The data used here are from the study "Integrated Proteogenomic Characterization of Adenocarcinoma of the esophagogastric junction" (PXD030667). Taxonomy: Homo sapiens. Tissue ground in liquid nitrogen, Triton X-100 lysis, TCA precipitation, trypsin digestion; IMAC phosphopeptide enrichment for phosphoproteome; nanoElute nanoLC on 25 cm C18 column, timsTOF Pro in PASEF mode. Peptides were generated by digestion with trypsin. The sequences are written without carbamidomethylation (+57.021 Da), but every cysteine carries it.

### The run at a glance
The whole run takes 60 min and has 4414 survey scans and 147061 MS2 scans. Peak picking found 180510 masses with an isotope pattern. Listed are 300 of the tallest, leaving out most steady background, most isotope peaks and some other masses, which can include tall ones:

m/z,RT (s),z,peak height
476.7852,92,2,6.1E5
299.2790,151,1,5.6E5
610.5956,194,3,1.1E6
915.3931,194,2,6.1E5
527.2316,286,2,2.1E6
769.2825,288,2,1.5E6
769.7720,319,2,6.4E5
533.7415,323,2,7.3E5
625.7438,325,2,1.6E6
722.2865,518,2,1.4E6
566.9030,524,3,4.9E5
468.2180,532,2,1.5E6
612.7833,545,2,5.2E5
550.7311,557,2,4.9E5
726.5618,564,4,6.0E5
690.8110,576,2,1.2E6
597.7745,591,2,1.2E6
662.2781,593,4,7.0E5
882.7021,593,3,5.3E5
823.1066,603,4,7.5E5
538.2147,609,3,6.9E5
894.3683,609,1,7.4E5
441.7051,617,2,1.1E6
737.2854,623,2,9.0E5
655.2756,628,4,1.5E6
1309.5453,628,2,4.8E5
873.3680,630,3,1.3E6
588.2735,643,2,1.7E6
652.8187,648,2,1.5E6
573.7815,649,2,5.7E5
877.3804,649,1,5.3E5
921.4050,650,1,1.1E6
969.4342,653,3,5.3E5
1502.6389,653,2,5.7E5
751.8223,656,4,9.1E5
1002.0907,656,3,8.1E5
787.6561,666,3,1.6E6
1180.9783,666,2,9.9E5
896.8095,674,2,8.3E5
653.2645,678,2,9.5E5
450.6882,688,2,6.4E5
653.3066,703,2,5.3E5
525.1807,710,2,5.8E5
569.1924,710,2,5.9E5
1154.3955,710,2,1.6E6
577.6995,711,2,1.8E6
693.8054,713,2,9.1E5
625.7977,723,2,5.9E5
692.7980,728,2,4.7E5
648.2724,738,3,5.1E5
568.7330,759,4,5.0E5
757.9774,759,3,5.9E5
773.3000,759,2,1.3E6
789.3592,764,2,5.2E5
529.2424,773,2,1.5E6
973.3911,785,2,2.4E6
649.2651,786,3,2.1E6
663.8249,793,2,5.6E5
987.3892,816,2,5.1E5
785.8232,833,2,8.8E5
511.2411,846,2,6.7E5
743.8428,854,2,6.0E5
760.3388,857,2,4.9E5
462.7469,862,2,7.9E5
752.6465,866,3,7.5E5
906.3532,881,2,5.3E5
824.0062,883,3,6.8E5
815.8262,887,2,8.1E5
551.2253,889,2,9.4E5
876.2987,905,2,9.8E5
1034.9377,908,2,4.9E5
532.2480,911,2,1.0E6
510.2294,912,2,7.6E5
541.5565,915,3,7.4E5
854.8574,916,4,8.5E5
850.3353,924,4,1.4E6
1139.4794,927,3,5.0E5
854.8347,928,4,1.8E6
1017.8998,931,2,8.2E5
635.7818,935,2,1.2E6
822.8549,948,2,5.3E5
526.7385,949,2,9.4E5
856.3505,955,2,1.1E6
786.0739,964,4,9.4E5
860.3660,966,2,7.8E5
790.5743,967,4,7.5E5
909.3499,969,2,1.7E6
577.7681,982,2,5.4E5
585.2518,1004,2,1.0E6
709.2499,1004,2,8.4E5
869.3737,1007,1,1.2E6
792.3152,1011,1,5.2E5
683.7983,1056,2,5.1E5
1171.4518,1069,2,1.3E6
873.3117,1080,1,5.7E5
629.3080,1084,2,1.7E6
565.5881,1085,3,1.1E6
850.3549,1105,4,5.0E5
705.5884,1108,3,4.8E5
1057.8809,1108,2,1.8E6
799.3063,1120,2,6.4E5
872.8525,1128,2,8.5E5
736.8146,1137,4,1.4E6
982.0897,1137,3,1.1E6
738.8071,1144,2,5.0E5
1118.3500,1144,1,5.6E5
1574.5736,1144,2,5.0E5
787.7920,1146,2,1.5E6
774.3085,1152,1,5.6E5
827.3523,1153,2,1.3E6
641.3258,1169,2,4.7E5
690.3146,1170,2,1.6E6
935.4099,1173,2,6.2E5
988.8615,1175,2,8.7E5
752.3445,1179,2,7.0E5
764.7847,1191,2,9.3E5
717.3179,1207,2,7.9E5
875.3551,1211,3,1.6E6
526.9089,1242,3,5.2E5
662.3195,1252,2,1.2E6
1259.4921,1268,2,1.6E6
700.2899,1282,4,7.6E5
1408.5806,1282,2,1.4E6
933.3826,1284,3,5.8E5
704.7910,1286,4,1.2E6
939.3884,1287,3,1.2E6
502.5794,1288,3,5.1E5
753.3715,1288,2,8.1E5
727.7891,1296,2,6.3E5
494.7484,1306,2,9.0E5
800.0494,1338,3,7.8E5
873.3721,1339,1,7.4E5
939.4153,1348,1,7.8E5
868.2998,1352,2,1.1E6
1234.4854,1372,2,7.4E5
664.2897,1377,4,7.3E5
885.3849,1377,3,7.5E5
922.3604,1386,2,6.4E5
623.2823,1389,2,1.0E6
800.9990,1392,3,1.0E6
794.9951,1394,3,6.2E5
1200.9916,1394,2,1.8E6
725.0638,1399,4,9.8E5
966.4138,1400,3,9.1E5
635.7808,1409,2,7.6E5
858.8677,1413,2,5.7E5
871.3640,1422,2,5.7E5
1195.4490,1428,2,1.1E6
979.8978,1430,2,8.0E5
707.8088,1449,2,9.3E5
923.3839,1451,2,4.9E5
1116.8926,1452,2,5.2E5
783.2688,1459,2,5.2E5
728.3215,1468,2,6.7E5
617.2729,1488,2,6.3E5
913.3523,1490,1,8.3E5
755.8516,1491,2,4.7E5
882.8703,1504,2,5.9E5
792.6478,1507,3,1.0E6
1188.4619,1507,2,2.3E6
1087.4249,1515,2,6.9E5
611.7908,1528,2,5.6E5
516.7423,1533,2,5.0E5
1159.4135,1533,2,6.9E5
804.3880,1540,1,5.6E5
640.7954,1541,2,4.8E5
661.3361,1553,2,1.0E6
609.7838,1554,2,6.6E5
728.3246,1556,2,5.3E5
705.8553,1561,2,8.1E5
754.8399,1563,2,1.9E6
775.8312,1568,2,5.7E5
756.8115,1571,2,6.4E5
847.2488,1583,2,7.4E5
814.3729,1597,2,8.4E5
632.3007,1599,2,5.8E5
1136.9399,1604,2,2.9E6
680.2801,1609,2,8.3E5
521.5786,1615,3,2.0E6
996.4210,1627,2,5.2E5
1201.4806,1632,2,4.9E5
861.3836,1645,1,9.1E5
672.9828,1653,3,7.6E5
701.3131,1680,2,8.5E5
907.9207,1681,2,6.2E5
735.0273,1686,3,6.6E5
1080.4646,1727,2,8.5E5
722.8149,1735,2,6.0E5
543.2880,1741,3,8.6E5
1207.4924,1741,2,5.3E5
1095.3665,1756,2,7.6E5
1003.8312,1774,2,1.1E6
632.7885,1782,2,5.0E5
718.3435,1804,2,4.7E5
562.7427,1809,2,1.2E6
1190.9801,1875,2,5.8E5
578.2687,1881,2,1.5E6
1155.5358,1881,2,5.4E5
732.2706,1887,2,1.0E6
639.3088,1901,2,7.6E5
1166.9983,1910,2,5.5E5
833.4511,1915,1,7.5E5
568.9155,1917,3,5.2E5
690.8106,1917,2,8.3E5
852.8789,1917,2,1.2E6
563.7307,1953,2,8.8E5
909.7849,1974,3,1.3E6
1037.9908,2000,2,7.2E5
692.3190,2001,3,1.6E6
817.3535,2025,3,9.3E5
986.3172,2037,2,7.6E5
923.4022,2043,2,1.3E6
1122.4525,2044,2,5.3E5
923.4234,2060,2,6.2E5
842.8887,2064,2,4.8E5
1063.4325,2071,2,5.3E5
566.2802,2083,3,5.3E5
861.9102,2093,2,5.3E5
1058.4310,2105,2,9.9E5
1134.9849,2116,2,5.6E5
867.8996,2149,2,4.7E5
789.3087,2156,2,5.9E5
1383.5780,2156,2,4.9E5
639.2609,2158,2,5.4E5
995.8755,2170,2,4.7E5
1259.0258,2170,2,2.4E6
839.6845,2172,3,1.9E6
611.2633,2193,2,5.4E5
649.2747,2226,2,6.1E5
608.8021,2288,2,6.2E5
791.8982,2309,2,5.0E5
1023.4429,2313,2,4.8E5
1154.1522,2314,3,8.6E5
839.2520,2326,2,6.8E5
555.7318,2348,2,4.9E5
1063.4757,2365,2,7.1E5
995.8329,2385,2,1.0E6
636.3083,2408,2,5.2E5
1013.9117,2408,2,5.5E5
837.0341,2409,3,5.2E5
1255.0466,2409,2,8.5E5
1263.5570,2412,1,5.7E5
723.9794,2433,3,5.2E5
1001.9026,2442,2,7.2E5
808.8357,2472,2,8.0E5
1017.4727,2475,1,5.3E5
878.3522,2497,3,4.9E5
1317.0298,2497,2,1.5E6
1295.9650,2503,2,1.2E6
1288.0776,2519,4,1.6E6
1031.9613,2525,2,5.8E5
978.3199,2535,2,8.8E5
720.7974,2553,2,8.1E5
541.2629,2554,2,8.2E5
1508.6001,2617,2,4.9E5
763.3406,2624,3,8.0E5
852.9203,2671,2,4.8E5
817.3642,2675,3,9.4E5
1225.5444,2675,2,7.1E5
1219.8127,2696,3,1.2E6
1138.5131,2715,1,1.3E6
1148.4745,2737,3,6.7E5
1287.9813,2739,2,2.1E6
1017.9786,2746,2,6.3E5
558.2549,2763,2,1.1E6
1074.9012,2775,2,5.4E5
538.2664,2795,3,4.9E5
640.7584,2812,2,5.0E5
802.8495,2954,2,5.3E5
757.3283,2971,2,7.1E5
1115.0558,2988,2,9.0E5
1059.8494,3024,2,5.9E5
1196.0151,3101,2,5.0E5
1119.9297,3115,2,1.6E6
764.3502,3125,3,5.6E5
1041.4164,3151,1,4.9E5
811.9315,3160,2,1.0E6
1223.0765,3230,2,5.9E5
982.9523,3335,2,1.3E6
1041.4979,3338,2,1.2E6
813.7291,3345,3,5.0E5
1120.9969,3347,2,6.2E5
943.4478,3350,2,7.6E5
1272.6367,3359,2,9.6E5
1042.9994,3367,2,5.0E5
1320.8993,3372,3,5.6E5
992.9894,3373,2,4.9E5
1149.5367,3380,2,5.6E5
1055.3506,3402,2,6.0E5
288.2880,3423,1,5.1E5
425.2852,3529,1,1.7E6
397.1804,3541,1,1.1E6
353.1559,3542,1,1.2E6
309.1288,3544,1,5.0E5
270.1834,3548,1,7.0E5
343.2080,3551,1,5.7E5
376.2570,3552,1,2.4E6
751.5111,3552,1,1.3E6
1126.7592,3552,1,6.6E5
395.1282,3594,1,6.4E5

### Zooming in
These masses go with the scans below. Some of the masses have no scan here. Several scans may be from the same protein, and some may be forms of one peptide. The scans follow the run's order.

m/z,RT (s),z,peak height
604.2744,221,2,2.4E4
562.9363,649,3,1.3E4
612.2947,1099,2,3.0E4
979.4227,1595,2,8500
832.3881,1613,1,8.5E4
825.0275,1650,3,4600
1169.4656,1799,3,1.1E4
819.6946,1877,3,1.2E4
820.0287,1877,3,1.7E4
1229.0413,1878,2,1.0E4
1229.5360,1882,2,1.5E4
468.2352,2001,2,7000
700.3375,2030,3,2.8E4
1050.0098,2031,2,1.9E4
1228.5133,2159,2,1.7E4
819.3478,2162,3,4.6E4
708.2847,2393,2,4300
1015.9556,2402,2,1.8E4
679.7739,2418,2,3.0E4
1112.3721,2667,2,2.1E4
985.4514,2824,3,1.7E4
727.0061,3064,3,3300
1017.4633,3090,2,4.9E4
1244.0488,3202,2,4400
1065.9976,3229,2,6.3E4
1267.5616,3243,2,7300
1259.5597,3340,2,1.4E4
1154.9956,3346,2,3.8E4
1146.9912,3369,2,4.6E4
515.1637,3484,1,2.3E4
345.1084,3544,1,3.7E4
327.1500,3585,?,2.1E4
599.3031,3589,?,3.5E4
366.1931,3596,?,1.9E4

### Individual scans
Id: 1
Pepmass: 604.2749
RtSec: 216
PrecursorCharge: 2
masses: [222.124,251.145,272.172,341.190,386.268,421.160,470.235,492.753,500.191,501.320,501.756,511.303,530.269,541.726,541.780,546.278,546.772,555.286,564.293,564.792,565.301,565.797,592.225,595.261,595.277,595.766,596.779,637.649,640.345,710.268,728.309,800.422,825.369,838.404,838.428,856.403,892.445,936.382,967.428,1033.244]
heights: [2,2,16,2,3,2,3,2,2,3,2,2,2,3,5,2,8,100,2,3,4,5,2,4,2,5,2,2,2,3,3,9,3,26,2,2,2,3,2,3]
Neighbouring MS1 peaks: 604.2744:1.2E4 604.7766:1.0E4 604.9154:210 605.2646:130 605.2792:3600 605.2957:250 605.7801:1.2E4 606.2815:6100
First choice: RKPEEES[+79.9663]PR - very high
Assignments: 272.172: y2, 341.190: y3-H3PO4, 421.160: y3-H2O, 470.235: y4-H3PO4, 511.303: b4, 555.286: precursor-H3PO4^2, 595.277: precursor-H2O^2, 595.766: precursor-NH3^2, 640.345: b5, 728.309: y6-H3PO4, 825.369: y7-H3PO4, 838.404: b7-H3PO4, 936.382: b7

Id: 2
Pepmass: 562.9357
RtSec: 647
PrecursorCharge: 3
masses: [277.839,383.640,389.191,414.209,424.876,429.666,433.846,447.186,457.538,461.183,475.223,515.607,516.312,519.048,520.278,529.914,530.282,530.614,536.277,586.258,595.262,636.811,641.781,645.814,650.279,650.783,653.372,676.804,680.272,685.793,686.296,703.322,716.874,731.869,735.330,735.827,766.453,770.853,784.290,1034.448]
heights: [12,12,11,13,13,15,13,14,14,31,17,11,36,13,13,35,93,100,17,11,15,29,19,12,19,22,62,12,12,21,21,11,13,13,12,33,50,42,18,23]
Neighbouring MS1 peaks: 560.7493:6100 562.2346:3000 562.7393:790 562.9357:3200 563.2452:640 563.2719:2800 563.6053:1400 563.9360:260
First choice: RGS[+79.9663]NTTSHLHQAVAK - moderate; RGSNT[+79.9663]TSHLHQAVAK - very low; RGSNTTS[+79.9663]HLHQAVAK - very low; RGSNTT[+79.9663]SHLHQAVAK - very low
The fragments leave the site open.
Assignments for the leading candidate: 383.640: b7-H2O^2, 461.183: b8^2, 516.312: y5, 530.282: precursor-H3PO4^3, 530.614: precursor-H3PO4^3 isotope, 586.258: b10^2, 636.811: b12-H3PO4^2, 641.781: b11-NH3^2, 650.279: b11^2, 650.783: b11^2 isotope, 653.372: y6, 676.804: b12-H2O^2, 685.793: b12^2, 686.296: b12^2 isotope, 716.874: y14-H3PO4^2, 735.330: b13^2, 766.453: y7, 770.853: b14^2, 784.290: b7, 1034.448: b9

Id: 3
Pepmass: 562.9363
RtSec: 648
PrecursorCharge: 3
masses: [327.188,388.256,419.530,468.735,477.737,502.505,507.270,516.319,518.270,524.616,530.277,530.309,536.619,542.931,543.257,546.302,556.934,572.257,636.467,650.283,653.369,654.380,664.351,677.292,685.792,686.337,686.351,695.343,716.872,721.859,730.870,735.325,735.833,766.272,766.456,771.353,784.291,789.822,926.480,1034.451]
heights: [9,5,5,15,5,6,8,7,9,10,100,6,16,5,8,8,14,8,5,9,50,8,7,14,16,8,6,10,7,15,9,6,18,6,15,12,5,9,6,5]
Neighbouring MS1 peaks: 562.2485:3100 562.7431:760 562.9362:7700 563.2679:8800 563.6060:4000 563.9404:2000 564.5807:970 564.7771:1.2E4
First choice: RGS[+79.9663]NTTSHLHQAVAK - low; RGSNT[+79.9663]TSHLHQAVAK - very low; RGSNTTS[+79.9663]HLHQAVAK - very low
The fragments leave the site open.
Assignments for the leading candidate: 327.188: y6^2, 388.256: y4, 468.735: b9-H3PO4^2, 516.319: y5, 530.277: precursor-H3PO4^3, 546.302: y10^2, 556.934: precursor-H2O^3, 650.283: b11^2, 653.369: y6, 677.292: b12-NH3^2, 685.792: b12^2, 686.351: b13-H3PO4^2, 716.872: y14-H3PO4^2, 721.859: b14-H3PO4^2, 735.325: b13^2, 766.456: y7, 784.291: b7, 1034.451: b9

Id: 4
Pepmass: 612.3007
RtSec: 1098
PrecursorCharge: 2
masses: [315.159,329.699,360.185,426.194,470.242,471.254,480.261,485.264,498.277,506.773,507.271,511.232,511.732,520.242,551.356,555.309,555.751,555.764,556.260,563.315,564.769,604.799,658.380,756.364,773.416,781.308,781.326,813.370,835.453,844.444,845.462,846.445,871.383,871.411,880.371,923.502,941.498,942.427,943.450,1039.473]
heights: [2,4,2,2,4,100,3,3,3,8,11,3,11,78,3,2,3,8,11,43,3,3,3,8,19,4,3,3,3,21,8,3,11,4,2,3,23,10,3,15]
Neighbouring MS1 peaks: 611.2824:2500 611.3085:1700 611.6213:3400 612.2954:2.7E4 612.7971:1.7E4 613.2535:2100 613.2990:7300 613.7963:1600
First choice: LAPADGKLS[+79.9663]GSK - moderate; LAPADGKLSGS[+79.9663]K - very low
The fragments leave the site open.
Assignments for the leading candidate: 329.699: y7-H3PO4^2, 360.185: y4-H3PO4, 471.254: y10-H3PO4^2, 506.773: y11-H3PO4^2, 511.232: y10-H2O^2, 511.732: y10-NH3^2, 520.242: y10^2, 555.764: y11^2, 563.315: precursor-H3PO4^2, 658.380: y7-H3PO4, 756.364: y7, 773.416: y8-H3PO4, 835.453: b9-H3PO4, 844.444: y9-H3PO4, 871.383: y8, 941.498: y10-H3PO4, 942.427: y9, 1039.473: y10

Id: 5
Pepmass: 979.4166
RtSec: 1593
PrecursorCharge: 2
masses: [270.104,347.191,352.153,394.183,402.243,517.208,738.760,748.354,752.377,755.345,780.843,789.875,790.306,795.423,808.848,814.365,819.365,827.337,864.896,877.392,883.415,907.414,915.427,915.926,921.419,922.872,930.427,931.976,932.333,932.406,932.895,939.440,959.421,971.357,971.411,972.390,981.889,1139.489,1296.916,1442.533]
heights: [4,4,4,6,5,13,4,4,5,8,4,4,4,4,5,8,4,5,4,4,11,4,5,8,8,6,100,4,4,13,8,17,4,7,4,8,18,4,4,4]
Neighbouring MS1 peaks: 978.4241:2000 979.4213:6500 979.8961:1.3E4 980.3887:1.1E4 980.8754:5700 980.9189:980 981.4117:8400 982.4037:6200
First choice: [-17.0265]-QTEGTYRPSS[+79.9663]EEQVGAR - very low; [-17.0265]-QTEGTYRPS[+79.9663]SEEQVGAR - very low
The fragments leave the site open.
Assignments for the leading candidate: 402.243: y4, 808.848: y14^2, 819.365: b7, 930.427: precursor-H3PO4^2, 1139.489: y10

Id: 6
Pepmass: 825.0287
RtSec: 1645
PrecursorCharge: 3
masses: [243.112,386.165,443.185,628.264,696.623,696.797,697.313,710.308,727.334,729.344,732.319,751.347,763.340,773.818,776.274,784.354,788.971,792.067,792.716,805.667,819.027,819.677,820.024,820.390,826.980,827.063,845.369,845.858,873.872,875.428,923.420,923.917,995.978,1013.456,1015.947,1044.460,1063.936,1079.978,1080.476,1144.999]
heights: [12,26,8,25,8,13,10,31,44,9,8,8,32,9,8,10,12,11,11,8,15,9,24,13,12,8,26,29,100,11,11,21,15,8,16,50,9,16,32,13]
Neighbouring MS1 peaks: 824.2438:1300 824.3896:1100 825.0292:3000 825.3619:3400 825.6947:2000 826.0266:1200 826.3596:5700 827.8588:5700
First choice: ANEAGGQVGPEAPRPPETS[+79.9663]PEM[+15.9949]R - moderate; ANEAGGQVGPEAPRPPET[+79.9663]SPEM[+15.9949]R - very low
The fragments leave the site open.
Assignments for the leading candidate: 386.165: b4, 443.185: b5, 628.264: b7, 696.797: y11^2, 710.308: b8-NH3, 727.334: b8, 732.319: y12^2, 763.340: y21^3, 784.354: b9, 819.027: precursor-H2O^3, 820.390: b17-H2O^2, 845.369: y14^2, 873.872: y15^2, 1015.947: y18^2, 1044.460: y19^2, 1079.978: y20^2, 1080.476: y20^2 isotope

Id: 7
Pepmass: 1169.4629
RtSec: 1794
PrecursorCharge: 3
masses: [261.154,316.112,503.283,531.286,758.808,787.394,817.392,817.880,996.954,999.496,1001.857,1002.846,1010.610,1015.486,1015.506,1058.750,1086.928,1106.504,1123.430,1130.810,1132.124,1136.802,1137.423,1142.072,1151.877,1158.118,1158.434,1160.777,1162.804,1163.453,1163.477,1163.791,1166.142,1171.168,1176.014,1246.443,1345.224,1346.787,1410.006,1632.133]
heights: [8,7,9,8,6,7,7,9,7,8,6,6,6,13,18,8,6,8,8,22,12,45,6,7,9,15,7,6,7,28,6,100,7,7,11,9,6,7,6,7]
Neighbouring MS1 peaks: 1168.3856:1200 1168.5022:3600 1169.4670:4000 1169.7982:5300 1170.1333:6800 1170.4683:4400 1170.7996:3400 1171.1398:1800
First choice: EGEET[+79.9663]EGSEEDDKENDKTEEMPNDSVLENK - very low; EGEETEGS[+79.9663]EEDDKENDKTEEMPNDSVLENK - very low; EGEETEGSEEDDKENDKT[+79.9663]EEMPNDSVLENK - very low
The fragments leave the site open.
Assignments for the leading candidate: 261.154: y2, 316.112: b3, 503.283: y4, 817.392: y14^2, 1015.506: y9, 1136.802: precursor-H3PO4^3, 1163.453: precursor-H2O^3, 1163.791: precursor-NH3^3, 1246.443: b21^2

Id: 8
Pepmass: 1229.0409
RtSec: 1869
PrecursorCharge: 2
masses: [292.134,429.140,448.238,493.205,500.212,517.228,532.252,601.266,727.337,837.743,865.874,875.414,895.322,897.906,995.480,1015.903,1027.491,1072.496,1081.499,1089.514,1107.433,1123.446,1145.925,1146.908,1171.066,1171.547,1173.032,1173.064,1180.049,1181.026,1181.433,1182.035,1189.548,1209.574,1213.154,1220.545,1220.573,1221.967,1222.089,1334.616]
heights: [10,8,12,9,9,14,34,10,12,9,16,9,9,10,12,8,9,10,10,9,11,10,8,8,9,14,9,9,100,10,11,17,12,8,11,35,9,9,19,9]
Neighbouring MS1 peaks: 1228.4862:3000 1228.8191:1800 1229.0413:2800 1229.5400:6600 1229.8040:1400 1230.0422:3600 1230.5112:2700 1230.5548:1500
First choice: ANEAGGQVGPEAPRPPETS[+79.9663]PEMR - high
Assignments: 500.212: b6, 532.252: y4, 601.266: y5-H3PO4, 727.337: b8, 865.874: y15^2, 1027.491: b21-H3PO4^2, 1081.499: b12, 1123.446: y9, 1180.049: precursor-H3PO4^2, 1220.545: precursor-NH3^2

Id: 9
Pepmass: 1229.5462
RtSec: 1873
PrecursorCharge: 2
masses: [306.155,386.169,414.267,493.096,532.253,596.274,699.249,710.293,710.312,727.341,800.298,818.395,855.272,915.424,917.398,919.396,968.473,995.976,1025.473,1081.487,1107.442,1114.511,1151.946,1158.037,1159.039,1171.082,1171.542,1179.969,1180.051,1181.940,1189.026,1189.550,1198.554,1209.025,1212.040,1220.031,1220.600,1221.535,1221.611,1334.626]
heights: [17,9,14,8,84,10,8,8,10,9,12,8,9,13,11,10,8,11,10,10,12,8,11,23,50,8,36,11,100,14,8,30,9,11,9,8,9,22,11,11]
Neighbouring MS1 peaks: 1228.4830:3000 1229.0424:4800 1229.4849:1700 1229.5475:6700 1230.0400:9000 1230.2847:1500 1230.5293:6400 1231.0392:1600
First choice: ANEAGGQVGPEAPRPPETS[+79.9663]PEMR with an M+1 precursor - high
Assignments: 306.155: y2, 386.169: b4, 532.253: y4, 699.249: y5, 710.312: b8-NH3, 727.341: b8, 800.298: y6, 915.424: y16^2, 1025.473: y9-H3PO4, 1081.487: b12, 1180.051: precursor-H3PO4^2, 1220.031: precursor-H2O^2, 1334.626: b14

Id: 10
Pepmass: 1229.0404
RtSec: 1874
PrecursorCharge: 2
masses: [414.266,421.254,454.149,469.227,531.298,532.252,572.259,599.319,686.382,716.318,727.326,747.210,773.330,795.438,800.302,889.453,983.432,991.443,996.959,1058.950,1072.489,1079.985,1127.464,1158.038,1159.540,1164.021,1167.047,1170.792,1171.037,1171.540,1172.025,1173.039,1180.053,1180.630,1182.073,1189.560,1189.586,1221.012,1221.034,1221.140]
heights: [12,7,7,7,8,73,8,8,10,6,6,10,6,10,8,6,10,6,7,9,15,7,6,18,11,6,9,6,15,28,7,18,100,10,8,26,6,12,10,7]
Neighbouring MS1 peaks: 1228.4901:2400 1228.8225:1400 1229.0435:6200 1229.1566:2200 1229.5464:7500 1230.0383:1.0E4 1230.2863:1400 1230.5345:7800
First choice: ANEAGGQVGPEAPRPPETS[+79.9663]PEMR - low
Assignments: 532.252: y4, 727.326: b8, 800.302: y6, 1180.053: precursor-H3PO4^2

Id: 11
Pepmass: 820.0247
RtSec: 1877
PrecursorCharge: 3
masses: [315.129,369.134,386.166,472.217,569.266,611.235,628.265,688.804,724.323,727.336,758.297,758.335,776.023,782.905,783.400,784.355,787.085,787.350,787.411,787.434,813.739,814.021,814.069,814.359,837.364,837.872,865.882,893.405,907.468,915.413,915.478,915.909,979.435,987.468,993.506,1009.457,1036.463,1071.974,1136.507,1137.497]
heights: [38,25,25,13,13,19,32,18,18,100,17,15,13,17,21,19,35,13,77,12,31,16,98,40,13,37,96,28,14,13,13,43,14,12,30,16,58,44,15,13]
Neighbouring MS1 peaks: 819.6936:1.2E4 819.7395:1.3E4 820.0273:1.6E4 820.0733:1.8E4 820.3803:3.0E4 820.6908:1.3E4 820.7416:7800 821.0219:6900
First choice: ANEAGGQVGPEAPRPPETS[+79.9663]PEMR with an M+1 precursor - moderate; ANEAGGQVGPEAPRPPET[+79.9663]SPEMR with an M+1 precursor - very low
The fragments leave the site open.
Assignments for the leading candidate: 315.129: b3, 369.134: b4-NH3, 386.166: b4, 611.235: b7-NH3, 628.265: b7, 688.804: y11^2, 724.323: y12^2, 727.336: b8, 784.355: b9, 814.021: precursor-NH3^3, 814.359: precursor-NH3^3 isotope, 837.364: y14^2, 837.872: y14^2 isotope, 865.882: y15^2, 915.413: y16^2, 915.909: y16^2 isotope, 979.435: y17^2, 987.468: y19-H3PO4^2, 1036.463: y19^2, 1071.974: y20^2, 1136.507: y21^2

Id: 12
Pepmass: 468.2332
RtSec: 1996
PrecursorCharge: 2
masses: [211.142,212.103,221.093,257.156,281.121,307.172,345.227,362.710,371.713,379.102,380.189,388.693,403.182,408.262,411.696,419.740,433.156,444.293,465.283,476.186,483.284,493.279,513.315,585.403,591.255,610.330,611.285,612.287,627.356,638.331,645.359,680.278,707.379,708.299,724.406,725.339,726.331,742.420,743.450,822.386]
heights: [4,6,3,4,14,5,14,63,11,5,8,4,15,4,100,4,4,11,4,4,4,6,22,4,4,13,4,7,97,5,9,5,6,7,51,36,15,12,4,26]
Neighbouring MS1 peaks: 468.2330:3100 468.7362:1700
First choice: LPNS[+79.9663]VLGR - very high
Assignments: 211.142: b2, 212.103: int. PN, 257.156: y5-H3PO4^2, 307.172: b3-H2O, 345.227: y3, 362.710: y7-H3PO4^2, 379.102: int. PNS[+79.9663], 403.182: y7-NH3^2, 411.696: y7^2, 444.293: y4, 493.279: b5-H3PO4, 513.315: y5-H3PO4, 591.255: b5, 611.285: y5, 627.356: y6-H3PO4, 708.299: y6-NH3, 724.406: y7-H3PO4, 725.339: y6, 822.386: y7

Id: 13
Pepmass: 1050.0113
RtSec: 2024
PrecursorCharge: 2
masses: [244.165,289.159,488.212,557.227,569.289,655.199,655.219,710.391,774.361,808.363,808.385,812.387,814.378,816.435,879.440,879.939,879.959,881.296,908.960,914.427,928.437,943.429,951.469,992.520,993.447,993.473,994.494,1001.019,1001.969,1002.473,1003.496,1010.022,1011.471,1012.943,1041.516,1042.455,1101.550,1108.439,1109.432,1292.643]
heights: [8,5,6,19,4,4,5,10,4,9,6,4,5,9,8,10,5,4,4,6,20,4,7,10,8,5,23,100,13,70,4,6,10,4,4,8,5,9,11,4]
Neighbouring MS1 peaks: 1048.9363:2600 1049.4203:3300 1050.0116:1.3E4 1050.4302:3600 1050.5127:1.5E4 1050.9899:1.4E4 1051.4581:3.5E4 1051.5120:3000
First choice: KGS[+79.9663]DALRPPVPQGEDEVPK - high
Assignments: 244.165: y2, 569.289: y5-H2O, 710.391: b7-H3PO4, 808.363: b7, 814.378: b15^2, 816.435: y15^2, 879.440: b17-H3PO4^2, 879.939: b17-H3PO4^2 isotope, 928.437: b17^2, 1001.019: precursor-H3PO4^2, 1002.473: b9, 1041.516: precursor-NH3^2, 1101.550: b10

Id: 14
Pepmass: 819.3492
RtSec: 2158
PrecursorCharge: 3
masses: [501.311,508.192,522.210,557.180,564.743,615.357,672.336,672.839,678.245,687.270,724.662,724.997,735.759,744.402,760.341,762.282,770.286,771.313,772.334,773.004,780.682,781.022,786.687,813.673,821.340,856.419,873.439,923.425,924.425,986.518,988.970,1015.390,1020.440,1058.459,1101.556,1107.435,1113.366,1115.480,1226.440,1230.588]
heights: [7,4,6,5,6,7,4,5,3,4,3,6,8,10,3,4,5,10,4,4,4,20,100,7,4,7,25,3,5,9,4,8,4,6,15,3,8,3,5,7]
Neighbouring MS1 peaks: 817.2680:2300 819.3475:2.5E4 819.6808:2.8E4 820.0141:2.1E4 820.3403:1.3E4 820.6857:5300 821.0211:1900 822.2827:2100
First choice: ADS[+79.9663]EKEEEDIEDIEENTRPK - very high
Assignments: 501.311: y4, 508.192: b9-H3PO4^2, 557.180: b9^2, 564.743: b10-H3PO4^2, 615.357: y5, 672.336: y11^2, 672.839: y11^2 isotope, 678.245: b11^2, 735.759: b12^2, 744.402: y6, 771.313: b7-H3PO4, 786.687: precursor-H3PO4^3, 813.673: precursor-NH3^3, 856.419: y7-NH3, 873.439: y7, 923.425: y15^2, 986.518: y8, 1015.390: b9-H3PO4, 1101.556: y9, 1113.366: b9, 1226.440: b10, 1230.588: y10

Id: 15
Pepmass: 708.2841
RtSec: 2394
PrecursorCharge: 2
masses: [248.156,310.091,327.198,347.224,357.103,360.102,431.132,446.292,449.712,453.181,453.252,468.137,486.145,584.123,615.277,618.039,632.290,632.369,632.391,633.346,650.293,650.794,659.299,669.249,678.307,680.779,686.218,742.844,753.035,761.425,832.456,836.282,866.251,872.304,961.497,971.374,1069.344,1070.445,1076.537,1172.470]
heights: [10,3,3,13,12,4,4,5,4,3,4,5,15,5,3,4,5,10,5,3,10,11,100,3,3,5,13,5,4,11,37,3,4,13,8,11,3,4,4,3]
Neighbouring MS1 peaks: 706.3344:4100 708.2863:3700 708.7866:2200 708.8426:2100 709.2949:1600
First choice: GS[+79.9663]DDEAEWVVTK - very high
Assignments: 248.156: y2, 347.224: y3, 357.103: b4-H3PO4, 360.102: int. DDE, 446.292: y4, 486.145: b5-H3PO4, 584.123: b5, 632.369: y5, 659.299: precursor-H3PO4^2, 686.218: b7-H3PO4, 761.425: y6, 832.456: y7, 872.304: b8-H3PO4, 961.497: y8, 971.374: b9-H3PO4, 1069.344: b9, 1070.445: b10-H3PO4, 1076.537: y9

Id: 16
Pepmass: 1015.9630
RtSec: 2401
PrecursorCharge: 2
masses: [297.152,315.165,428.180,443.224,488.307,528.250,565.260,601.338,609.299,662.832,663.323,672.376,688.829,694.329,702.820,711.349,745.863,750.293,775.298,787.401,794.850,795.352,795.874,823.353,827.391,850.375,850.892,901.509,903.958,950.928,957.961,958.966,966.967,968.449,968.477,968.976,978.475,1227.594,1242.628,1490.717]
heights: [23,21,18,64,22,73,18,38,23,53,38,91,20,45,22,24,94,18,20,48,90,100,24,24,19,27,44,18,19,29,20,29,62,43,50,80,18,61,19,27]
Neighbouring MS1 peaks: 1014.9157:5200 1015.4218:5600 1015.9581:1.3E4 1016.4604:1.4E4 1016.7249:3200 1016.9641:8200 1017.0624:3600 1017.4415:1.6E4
First choice: VGSAQPS[+79.9663]PPDDLDAGGLAQR - high
Assignments: 297.152: b4-H2O, 315.165: b4, 443.224: b5, 601.338: y6, 609.299: b7-H3PO4, 662.832: y13^2, 672.376: y7, 745.863: y15-H3PO4^2, 787.401: y8, 794.850: y15^2, 795.352: y15^2 isotope, 850.375: y16-NH3^2, 966.967: precursor-H3PO4^2, 1227.594: y12, 1490.717: y15-H3PO4

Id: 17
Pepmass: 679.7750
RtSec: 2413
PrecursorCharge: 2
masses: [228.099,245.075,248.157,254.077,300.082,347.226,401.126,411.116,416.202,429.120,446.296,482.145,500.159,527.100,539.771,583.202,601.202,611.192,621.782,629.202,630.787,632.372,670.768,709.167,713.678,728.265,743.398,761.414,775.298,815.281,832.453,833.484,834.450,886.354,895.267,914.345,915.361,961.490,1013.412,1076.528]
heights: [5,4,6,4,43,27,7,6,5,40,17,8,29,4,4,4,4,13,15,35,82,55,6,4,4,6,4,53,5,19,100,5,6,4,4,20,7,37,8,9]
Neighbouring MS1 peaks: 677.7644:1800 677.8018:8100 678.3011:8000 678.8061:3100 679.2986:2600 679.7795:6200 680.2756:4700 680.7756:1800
Compared with scan 15, this peptide measures about 57.02 Da lighter. Shared peaks include that scan's y2, y3, y4, y5, y6, y7, y8 and y9. Moved by the same mass: that scan's b5 to 527.100 (b4 here).
First choice: S[+79.9663]DDEAEWVVTK - very high
Assignments: 245.075: int. DE, 248.157: y2, 300.082: b3-H3PO4, 347.226: y3, 429.120: b4-H3PO4, 446.296: y4, 500.159: b5-H3PO4, 527.100: b4, 629.202: b6-H3PO4, 630.787: precursor-H3PO4^2, 632.372: y5, 670.768: precursor-H2O^2, 709.167: b6-H2O, 743.398: y6-H2O, 761.414: y6, 815.281: b7-H3PO4, 832.453: y7, 914.345: b8-H3PO4, 961.490: y8, 1013.412: b9-H3PO4, 1076.528: y9

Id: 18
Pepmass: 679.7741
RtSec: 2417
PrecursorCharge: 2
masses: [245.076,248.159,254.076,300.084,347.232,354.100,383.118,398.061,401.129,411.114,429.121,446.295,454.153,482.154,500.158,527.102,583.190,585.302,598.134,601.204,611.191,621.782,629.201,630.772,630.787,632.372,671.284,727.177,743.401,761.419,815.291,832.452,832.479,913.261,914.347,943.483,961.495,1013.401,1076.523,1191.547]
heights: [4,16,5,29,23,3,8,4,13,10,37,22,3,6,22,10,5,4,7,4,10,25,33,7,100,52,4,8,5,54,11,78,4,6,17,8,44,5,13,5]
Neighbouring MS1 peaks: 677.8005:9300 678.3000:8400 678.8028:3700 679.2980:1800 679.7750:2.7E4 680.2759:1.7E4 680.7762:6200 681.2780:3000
Same precursor as scan 17 and at about the same time. Shared peaks include scan 17's y2, y3, y4, y5, y6, y7, y8 and y9.
First choice: S[+79.9663]DDEAEWVVTK - very high
Assignments: 245.076: int. DE, 248.159: y2, 300.084: b3-H3PO4, 347.232: y3, 398.061: b3, 429.121: b4-H3PO4, 446.295: y4, 500.158: b5-H3PO4, 527.102: b4, 598.134: b5, 629.201: b6-H3PO4, 630.787: precursor-H3PO4^2, 632.372: y5, 727.177: b6, 743.401: y6-H2O, 761.419: y6, 815.291: b7-H3PO4, 832.452: y7, 913.261: b7, 914.347: b8-H3PO4, 943.483: y8-H2O, 961.495: y8, 1013.401: b9-H3PO4, 1076.523: y9, 1191.547: y10

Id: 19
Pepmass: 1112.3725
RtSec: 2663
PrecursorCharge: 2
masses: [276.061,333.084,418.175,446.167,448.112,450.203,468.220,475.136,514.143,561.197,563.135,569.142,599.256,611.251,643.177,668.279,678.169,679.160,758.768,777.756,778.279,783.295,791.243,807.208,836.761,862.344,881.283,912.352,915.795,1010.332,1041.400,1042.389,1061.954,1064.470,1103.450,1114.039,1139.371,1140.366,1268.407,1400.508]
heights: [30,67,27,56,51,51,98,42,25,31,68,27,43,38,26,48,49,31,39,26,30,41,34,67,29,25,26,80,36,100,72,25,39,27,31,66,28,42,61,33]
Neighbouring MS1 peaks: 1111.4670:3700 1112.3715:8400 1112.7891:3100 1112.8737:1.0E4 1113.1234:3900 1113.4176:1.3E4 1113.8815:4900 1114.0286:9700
First choice: HTTQMS[+79.9663]DEEEDDDGCDLF - very high
Assignments: 333.084: int. DGC, 446.167: int. GCDL, 448.112: int. DDGC, 450.203: b4-H2O, 468.220: b4, 599.256: b5, 611.251: y5, 668.279: b6-H3PO4, 783.295: b7-H3PO4, 881.283: b7, 912.352: b8-H3PO4, 915.795: b15^2, 1010.332: b8, 1041.400: b9-H3PO4, 1139.371: b9, 1268.407: b10, 1400.508: b12-H3PO4

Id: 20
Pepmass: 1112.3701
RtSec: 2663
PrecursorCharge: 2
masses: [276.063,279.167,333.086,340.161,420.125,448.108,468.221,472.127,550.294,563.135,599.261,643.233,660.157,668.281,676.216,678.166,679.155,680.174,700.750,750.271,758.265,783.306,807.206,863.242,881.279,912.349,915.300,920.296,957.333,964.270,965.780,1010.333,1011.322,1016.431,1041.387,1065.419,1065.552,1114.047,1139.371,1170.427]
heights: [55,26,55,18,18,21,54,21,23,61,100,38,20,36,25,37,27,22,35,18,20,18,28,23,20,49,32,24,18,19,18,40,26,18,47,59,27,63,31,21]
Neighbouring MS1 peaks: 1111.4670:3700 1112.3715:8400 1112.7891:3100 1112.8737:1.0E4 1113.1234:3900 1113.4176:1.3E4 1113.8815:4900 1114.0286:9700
Same precursor as scan 19 and at about the same time. Shared peaks include that scan's b4, b5, b7, b8 and b9.
First choice: HTTQMS[+79.9663]DEEEDDDGCDLF - very high
Assignments: 276.063: int. CD, 279.167: y2, 333.086: int. DGC, 340.161: b3, 468.221: b4, 599.261: b5, 643.233: b11-H3PO4^2, 668.281: b6-H3PO4, 700.750: b12-H3PO4^2, 758.265: b13-H3PO4^2, 783.306: b7-H3PO4, 881.279: b7, 912.349: b8-H3PO4, 1010.333: b8, 1041.387: b9-H3PO4, 1139.371: b9, 1170.427: b10-H3PO4

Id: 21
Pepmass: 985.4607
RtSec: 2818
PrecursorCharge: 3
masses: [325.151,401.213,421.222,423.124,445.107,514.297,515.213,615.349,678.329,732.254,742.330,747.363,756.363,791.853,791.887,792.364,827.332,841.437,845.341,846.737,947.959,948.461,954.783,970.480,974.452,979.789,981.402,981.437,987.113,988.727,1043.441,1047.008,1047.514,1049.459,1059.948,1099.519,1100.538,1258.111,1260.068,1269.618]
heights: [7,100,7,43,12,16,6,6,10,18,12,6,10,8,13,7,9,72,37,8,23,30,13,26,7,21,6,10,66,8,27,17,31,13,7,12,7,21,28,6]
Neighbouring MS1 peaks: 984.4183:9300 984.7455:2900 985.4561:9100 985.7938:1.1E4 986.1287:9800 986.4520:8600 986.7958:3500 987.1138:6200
First choice: FM[+15.9949]QDPS[+79.9663]LVGHTGLDNPEQKSSQRTGK with an M+1 precursor - low
Assignments: 970.480: y18^2, 1047.008: b19-H3PO4^2, 1047.514: b19-H3PO4^2 isotope

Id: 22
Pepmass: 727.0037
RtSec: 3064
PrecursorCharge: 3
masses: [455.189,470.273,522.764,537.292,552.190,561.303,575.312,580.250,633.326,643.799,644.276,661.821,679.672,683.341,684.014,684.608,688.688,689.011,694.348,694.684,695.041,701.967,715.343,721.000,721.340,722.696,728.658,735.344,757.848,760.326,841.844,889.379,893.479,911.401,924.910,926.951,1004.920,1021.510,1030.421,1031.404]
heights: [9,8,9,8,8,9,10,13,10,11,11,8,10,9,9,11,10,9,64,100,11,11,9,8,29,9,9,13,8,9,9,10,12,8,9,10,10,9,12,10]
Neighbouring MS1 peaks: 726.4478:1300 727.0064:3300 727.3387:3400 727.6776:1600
First choice: KTS[+79.9663]LFEEDKEDDLFAIAK - low; KT[+79.9663]SLFEEDKEDDLFAIAK - very low
The fragments leave the site open.
Assignments for the leading candidate: 575.312: y10^2, 644.276: b10^2, 694.348: precursor-H3PO4^3, 694.684: precursor-H3PO4^3 isotope, 721.000: precursor-H2O^3, 721.340: precursor-NH3^3, 889.379: b14^2, 924.910: b15^2, 1021.510: y9, 1030.421: b8

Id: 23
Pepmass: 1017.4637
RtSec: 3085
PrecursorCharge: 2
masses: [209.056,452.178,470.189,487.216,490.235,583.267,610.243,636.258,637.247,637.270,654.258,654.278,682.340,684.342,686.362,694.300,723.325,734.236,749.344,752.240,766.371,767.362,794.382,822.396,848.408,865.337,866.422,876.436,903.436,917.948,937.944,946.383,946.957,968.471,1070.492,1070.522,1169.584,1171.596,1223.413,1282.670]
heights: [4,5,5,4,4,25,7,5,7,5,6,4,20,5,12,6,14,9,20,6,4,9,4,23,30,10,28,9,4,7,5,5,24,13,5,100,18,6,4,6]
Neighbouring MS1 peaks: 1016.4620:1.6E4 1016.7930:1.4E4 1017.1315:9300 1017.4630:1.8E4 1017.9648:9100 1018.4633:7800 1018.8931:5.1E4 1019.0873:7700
First choice: TT[+79.9663]PDQELVPASEPVWER - high
Assignments: 470.189: int. PDQE, 490.235: y3, 583.267: int. PDQEL, 654.278: b6-H3PO4, 682.340: int. PDQELV, 686.362: y5, 734.236: b6-H2O, 752.240: b6, 767.362: b7-H3PO4, 865.337: b7, 866.422: b8-H3PO4, 876.436: y15^2, 917.948: y16-H3PO4^2, 946.383: b8-H2O, 968.471: precursor-H3PO4^2, 1070.522: y9, 1169.584: y10, 1282.670: y11

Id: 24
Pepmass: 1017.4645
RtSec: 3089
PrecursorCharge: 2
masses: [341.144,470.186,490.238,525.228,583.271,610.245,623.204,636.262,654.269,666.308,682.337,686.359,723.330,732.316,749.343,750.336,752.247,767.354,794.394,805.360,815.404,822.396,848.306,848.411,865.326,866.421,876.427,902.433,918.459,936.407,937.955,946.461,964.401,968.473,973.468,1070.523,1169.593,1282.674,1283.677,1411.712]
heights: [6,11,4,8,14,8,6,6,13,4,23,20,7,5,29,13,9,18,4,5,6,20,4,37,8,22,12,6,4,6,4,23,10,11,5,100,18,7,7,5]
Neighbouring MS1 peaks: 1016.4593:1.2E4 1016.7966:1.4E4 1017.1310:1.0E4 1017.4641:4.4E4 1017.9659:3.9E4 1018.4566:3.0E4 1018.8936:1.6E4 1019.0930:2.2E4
The same precursor as scan 23 and at about the same time. Recurring here: scan 23's b6, b7, y3, y5, y9, y10, y11 and y15^2.
First choice: TT[+79.9663]PDQELVPASEPVWER - moderate; T[+79.9663]TPDQELVPASEPVWER - very low
The fragments leave the site open.
Assignments for the leading candidate: 341.144: int. PDQ, 470.186: int. PDQE, 490.238: y3, 525.228: b5-H3PO4, 583.271: int. PDQEL, 623.204: b5, 654.269: b6-H3PO4, 682.337: int. PDQELV, 686.359: y5, 752.247: b6, 767.354: b7-H3PO4, 815.404: y6, 848.306: b7-NH3, 865.326: b7, 866.421: b8-H3PO4, 876.427: y15^2, 902.433: y7, 936.407: a8, 964.401: b8, 968.473: precursor-H3PO4^2, 973.468: y8, 1070.523: y9, 1169.593: y10, 1282.674: y11, 1283.677: y11 isotope, 1411.712: y12

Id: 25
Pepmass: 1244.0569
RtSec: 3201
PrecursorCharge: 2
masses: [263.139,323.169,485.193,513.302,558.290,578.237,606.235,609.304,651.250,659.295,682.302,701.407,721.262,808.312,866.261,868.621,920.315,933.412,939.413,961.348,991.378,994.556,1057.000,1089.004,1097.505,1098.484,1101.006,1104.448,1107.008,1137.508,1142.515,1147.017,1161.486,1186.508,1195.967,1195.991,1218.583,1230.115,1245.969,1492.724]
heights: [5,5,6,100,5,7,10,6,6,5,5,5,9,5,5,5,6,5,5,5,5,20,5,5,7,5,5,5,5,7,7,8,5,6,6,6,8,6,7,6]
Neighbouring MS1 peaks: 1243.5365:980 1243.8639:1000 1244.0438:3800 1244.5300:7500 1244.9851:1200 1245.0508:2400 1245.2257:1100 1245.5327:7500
First choice: FEDDVDSGGSLFGS[+79.9663]PPTSVPPATK - high
Assignments: 513.302: y5, 606.235: b5, 721.262: b6, 808.312: b7, 991.378: b10-H2O, 994.556: y10, 1057.000: y22-H3PO4^2, 1104.448: b11-H2O, 1218.583: y12

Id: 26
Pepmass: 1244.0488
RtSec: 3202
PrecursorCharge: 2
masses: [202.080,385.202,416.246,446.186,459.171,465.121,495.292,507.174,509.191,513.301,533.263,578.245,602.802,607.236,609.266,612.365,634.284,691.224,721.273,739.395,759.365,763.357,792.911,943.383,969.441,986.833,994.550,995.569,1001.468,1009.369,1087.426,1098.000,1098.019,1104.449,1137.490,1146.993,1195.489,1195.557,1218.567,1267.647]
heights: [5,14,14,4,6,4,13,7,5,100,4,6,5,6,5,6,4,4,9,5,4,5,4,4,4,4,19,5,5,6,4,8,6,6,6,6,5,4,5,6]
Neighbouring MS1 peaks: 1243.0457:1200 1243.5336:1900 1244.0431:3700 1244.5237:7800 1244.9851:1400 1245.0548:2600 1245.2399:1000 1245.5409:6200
Same precursor as scan 25 and at about the same time. Recurring here: scan 25's b6, y5, y10 and y12.
First choice: FEDDVDSGGSLFGS[+79.9663]PPTSVPPATK - high
Assignments: 202.080: int. SGG, 416.246: y4, 459.171: int. EDDV, 495.292: y5-H2O, 507.174: b4, 513.301: y5, 612.365: y6, 721.273: b6, 994.550: y10, 1009.369: b10, 1104.449: b11-H2O, 1218.567: y12, 1267.647: y13-H3PO4

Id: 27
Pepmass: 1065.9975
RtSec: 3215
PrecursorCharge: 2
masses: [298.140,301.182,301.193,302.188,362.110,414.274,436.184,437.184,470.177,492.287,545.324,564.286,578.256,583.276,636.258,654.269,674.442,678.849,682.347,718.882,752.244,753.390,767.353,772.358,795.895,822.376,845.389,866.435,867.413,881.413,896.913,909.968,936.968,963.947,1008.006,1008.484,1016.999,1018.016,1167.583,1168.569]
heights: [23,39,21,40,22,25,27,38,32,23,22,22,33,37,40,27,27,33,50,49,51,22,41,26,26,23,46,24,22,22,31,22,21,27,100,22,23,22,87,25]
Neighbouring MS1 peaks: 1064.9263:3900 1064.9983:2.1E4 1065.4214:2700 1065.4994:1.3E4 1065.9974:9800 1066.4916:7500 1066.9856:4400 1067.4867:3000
First choice: TT[+79.9663]PDQELVPASEPVWERP - low; T[+79.9663]TPDQELVPASEPVWERP - very low
The fragments leave the site open.
Assignments for the leading candidate: 362.110: b3-H2O, 583.276: int. PDQEL, 654.269: b6-H3PO4, 752.244: b6, 767.353: b7-H3PO4, 866.435: b8-H3PO4, 867.413: y15-H2O^2, 1016.999: precursor-H3PO4^2, 1167.583: y10

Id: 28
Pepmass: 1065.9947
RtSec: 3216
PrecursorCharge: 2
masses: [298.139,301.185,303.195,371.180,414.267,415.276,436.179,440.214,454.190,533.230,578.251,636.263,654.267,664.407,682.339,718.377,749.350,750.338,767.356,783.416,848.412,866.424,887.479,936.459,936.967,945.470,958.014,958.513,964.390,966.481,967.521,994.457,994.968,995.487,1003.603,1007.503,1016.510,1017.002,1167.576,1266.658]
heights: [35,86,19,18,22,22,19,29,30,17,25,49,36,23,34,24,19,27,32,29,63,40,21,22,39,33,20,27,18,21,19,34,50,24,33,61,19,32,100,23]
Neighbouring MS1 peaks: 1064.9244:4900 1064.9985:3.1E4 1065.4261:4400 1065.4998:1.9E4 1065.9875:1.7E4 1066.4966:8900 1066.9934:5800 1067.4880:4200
Compared with scan 23, the neutral mass is about 97.06 Da heavier. Shifted by that mass: scan 23's y5 to 783.416 (y6 here), y9 to 1167.576 (y10 here), y10 to 1266.658 (y11 here).
First choice: TT[+79.9663]PDQELVPASEPVWERP - moderate; T[+79.9663]TPDQELVPASEPVWERP - very low
The fragments leave the site open.
Assignments for the leading candidate: 654.267: b6-H3PO4, 682.339: int. PDQELV, 767.356: b7-H3PO4, 783.416: y6, 866.424: b8-H3PO4, 964.390: b8, 966.481: y17-H3PO4^2, 1017.002: precursor-H3PO4^2, 1167.576: y10, 1266.658: y11

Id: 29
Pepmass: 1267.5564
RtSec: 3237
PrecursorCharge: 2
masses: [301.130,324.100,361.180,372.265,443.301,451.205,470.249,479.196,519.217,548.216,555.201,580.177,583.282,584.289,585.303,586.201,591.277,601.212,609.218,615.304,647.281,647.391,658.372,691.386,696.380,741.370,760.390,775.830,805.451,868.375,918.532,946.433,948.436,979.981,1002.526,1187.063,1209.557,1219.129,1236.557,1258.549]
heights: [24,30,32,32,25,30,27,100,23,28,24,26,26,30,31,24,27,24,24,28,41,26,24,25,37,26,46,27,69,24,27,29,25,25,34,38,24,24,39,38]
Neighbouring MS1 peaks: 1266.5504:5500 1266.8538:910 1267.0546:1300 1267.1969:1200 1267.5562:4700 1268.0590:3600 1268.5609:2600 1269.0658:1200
First choice: SPM[+15.9949]FPALGEASS[+79.9663]DDDLFQSAKPK - low; SPM[+15.9949]FPALGEAS[+79.9663]SDDDLFQSAKPK - very low
The fragments leave the site open.
Assignments for the leading candidate: 372.265: y3, 443.301: y4, 479.196: b4, 647.281: b6, 805.451: y7, 918.532: y8, 946.433: b9, 1258.549: precursor-H2O^2

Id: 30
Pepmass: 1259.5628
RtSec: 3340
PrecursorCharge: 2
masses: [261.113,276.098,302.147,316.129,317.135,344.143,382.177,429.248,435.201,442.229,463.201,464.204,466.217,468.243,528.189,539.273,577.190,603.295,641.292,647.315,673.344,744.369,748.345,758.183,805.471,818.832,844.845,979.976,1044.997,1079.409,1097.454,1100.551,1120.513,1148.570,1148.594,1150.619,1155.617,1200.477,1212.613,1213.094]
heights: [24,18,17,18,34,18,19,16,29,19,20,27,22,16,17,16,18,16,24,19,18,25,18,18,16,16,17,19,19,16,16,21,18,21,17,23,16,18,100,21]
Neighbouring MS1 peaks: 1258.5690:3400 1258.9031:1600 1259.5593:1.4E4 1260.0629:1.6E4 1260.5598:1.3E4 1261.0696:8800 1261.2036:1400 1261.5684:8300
First choice: SPMFPALGEAS[+79.9663]SDDDLFQSAKPK - very low; SPMFPALGEASS[+79.9663]DDDLFQSAKPK - very low; SPMFPALGEASSDDDLFQS[+79.9663]AKPK - very low
The fragments leave the site open.
Assignments for the leading candidate: 316.129: b3, 463.201: b4, 744.369: b7, 805.471: y7, 1148.594: y10

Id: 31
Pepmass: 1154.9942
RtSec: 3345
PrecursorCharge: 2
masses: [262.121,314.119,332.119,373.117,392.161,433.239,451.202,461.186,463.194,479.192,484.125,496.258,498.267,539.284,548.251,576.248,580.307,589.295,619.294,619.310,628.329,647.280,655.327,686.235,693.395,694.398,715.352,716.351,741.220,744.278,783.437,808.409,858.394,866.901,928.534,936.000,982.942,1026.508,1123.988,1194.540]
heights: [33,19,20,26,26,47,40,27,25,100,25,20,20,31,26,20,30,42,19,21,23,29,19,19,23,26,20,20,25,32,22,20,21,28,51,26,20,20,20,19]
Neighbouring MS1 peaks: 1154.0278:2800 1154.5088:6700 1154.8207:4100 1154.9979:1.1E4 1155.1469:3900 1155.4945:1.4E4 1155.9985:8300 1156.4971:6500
First choice: SPM[+15.9949]FPALGEASS[+79.9663]DDDLFQSAK - low; SPM[+15.9949]FPALGEAS[+79.9663]SDDDLFQSAK - low
The fragments leave the site open.
Assignments for the leading candidate: 314.119: b3-H2O, 392.161: int. PM[+15.9949]F, 433.239: y4, 451.202: a4, 461.186: b4-H2O, 479.192: b4, 539.284: int. PALGEA, 548.251: a5, 576.248: b5, 580.307: y5, 647.280: b6, 693.395: y6, 808.409: y7, 866.901: y17-H3PO4^2, 1194.540: y11-H3PO4

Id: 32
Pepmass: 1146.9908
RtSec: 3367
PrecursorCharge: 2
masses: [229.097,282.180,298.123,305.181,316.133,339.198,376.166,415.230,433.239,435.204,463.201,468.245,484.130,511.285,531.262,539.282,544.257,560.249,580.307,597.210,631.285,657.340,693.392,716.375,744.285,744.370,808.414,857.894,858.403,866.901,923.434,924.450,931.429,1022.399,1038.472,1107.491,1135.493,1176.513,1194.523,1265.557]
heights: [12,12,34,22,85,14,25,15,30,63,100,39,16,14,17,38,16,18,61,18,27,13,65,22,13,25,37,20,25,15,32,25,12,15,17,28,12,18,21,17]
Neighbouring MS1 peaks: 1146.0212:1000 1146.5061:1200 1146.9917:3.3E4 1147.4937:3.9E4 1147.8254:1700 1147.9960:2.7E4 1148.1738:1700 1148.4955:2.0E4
First choice: SPMFPALGEASS[+79.9663]DDDLFQSAK - moderate; SPMFPALGEAS[+79.9663]SDDDLFQSAK - very low
The fragments leave the site open.
Assignments for the leading candidate: 229.097: int. PM, 282.180: int. PAL, 298.123: b3-H2O, 305.181: y3, 316.133: b3, 376.166: int. PMF, 415.230: y4-H2O, 433.239: y4, 435.204: a4, 463.201: b4, 468.245: int. PALGE, 539.282: int. PALGEA, 544.257: int. PMFPA, 560.249: b5, 580.307: y5, 631.285: b6, 657.340: int. PMFPAL, 693.392: y6, 716.375: a7, 744.370: b7, 808.414: y7, 866.901: y17-H3PO4^2, 923.434: y8, 1038.472: y9, 1107.491: y10-H3PO4, 1194.523: y11-H3PO4, 1265.557: y12-H3PO4

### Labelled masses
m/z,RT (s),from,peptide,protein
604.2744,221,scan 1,RKPEEES[+79.9663]PR,NASP
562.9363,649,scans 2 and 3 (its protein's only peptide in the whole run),RGS[+79.9663]NTTSHLHQAVAK (site uncertain),UQCRC2 (rests on one peptide)
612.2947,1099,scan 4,LAPADGKLS[+79.9663]GSK (site uncertain),EHD2
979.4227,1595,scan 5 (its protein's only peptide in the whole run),[-17.0265]-QTEGTYRPSS[+79.9663]EEQVGAR (only a guess),"CRB3, if the peptide is right (rests on one peptide)"
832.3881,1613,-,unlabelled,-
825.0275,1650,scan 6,ANEAGGQVGPEAPRPPETS[+79.9663]PEM[+15.9949]R (site uncertain),EHBP1L1
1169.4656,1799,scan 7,EGEET[+79.9663]EGSEEDDKENDKTEEMPNDSVLENK (only a guess),"NASP, if the peptide is right"
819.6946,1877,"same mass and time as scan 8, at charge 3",ANEAGGQVGPEAPRPPETS[+79.9663]PEMR,EHBP1L1
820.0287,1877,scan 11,ANEAGGQVGPEAPRPPETS[+79.9663]PEMR with an M+1 precursor (site uncertain),EHBP1L1
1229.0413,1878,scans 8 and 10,ANEAGGQVGPEAPRPPETS[+79.9663]PEMR,EHBP1L1
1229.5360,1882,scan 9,ANEAGGQVGPEAPRPPETS[+79.9663]PEMR with an M+1 precursor,EHBP1L1
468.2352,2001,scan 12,LPNS[+79.9663]VLGR,EHD2
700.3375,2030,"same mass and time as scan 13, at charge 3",KGS[+79.9663]DALRPPVPQGEDEVPK,EHBP1L1
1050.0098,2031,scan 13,KGS[+79.9663]DALRPPVPQGEDEVPK,EHBP1L1
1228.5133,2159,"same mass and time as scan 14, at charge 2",ADS[+79.9663]EKEEEDIEDIEENTRPK,WASHC2C (or a close relative)
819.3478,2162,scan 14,ADS[+79.9663]EKEEEDIEDIEENTRPK,WASHC2C (or a close relative)
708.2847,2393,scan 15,GS[+79.9663]DDEAEWVVTK,EHD2
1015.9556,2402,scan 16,VGSAQPS[+79.9663]PPDDLDAGGLAQR,EHBP1L1
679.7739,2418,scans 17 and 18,S[+79.9663]DDEAEWVVTK,EHD2
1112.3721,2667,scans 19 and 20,HTTQMS[+79.9663]DEEEDDDGCDLF,WASHC2C (or a close relative)
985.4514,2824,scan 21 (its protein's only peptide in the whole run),FM[+15.9949]QDPS[+79.9663]LVGHTGLDNPEQKSSQRTGK with an M+1 precursor (only a guess),"N4BP2, if the peptide is right (rests on one peptide)"
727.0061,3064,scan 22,KTS[+79.9663]LFEEDKEDDLFAIAK (site uncertain),WASHC2C
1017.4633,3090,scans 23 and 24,TT[+79.9663]PDQELVPASEPVWER,WASHC2C
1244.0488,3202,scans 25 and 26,FEDDVDSGGSLFGS[+79.9663]PPTSVPPATK,WASHC2C (or a close relative)
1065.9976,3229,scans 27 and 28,TT[+79.9663]PDQELVPASEPVWERP (site uncertain),WASHC2C
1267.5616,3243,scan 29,SPM[+15.9949]FPALGEASS[+79.9663]DDDLFQSAKPK (only a guess),"WASHC2C (or a close relative), if the peptide is right"
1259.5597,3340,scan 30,SPMFPALGEAS[+79.9663]SDDDLFQSAKPK (only a guess),"WASHC2C (or a close relative), if the peptide is right"
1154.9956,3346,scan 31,SPM[+15.9949]FPALGEASS[+79.9663]DDDLFQSAK (site uncertain),WASHC2C (or a close relative)
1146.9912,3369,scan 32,SPMFPALGEASS[+79.9663]DDDLFQSAK (site uncertain),WASHC2C (or a close relative)
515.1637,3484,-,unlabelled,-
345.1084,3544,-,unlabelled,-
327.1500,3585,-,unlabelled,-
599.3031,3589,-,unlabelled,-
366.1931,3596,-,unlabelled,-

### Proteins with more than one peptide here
- Scans 4, 12, 15, 17 and 18: 4 peptides of EH domain-containing protein 2 (EHD2, Q9NZN4). These scans cover residues 437-448, 460-471 and 481-488 of its 543 residues.
- Scans 6, 8, 9, 11, 13 and 16: 3 peptides of EH domain-binding protein 1-like protein 1 (EHBP1L1, Q8N3D4). These scans cover residues 267-289, 308-326 and 1162-1181 of its 1523 residues. Scan 10 may belong here too.
- Scans 14, 19, 20, 22, 23, 24, 25, 26, 28, 31 and 32: 7 peptides of WASH complex subunit 2C (WASHC2C, Q9Y4E1). These scans cover residues 5-22, 245-282, 661-678, 691-714 and 1169-1189 of its 1341 residues. 4 of the peptides could also come from a close relative. Scans 27, 29 and 30 may belong here too.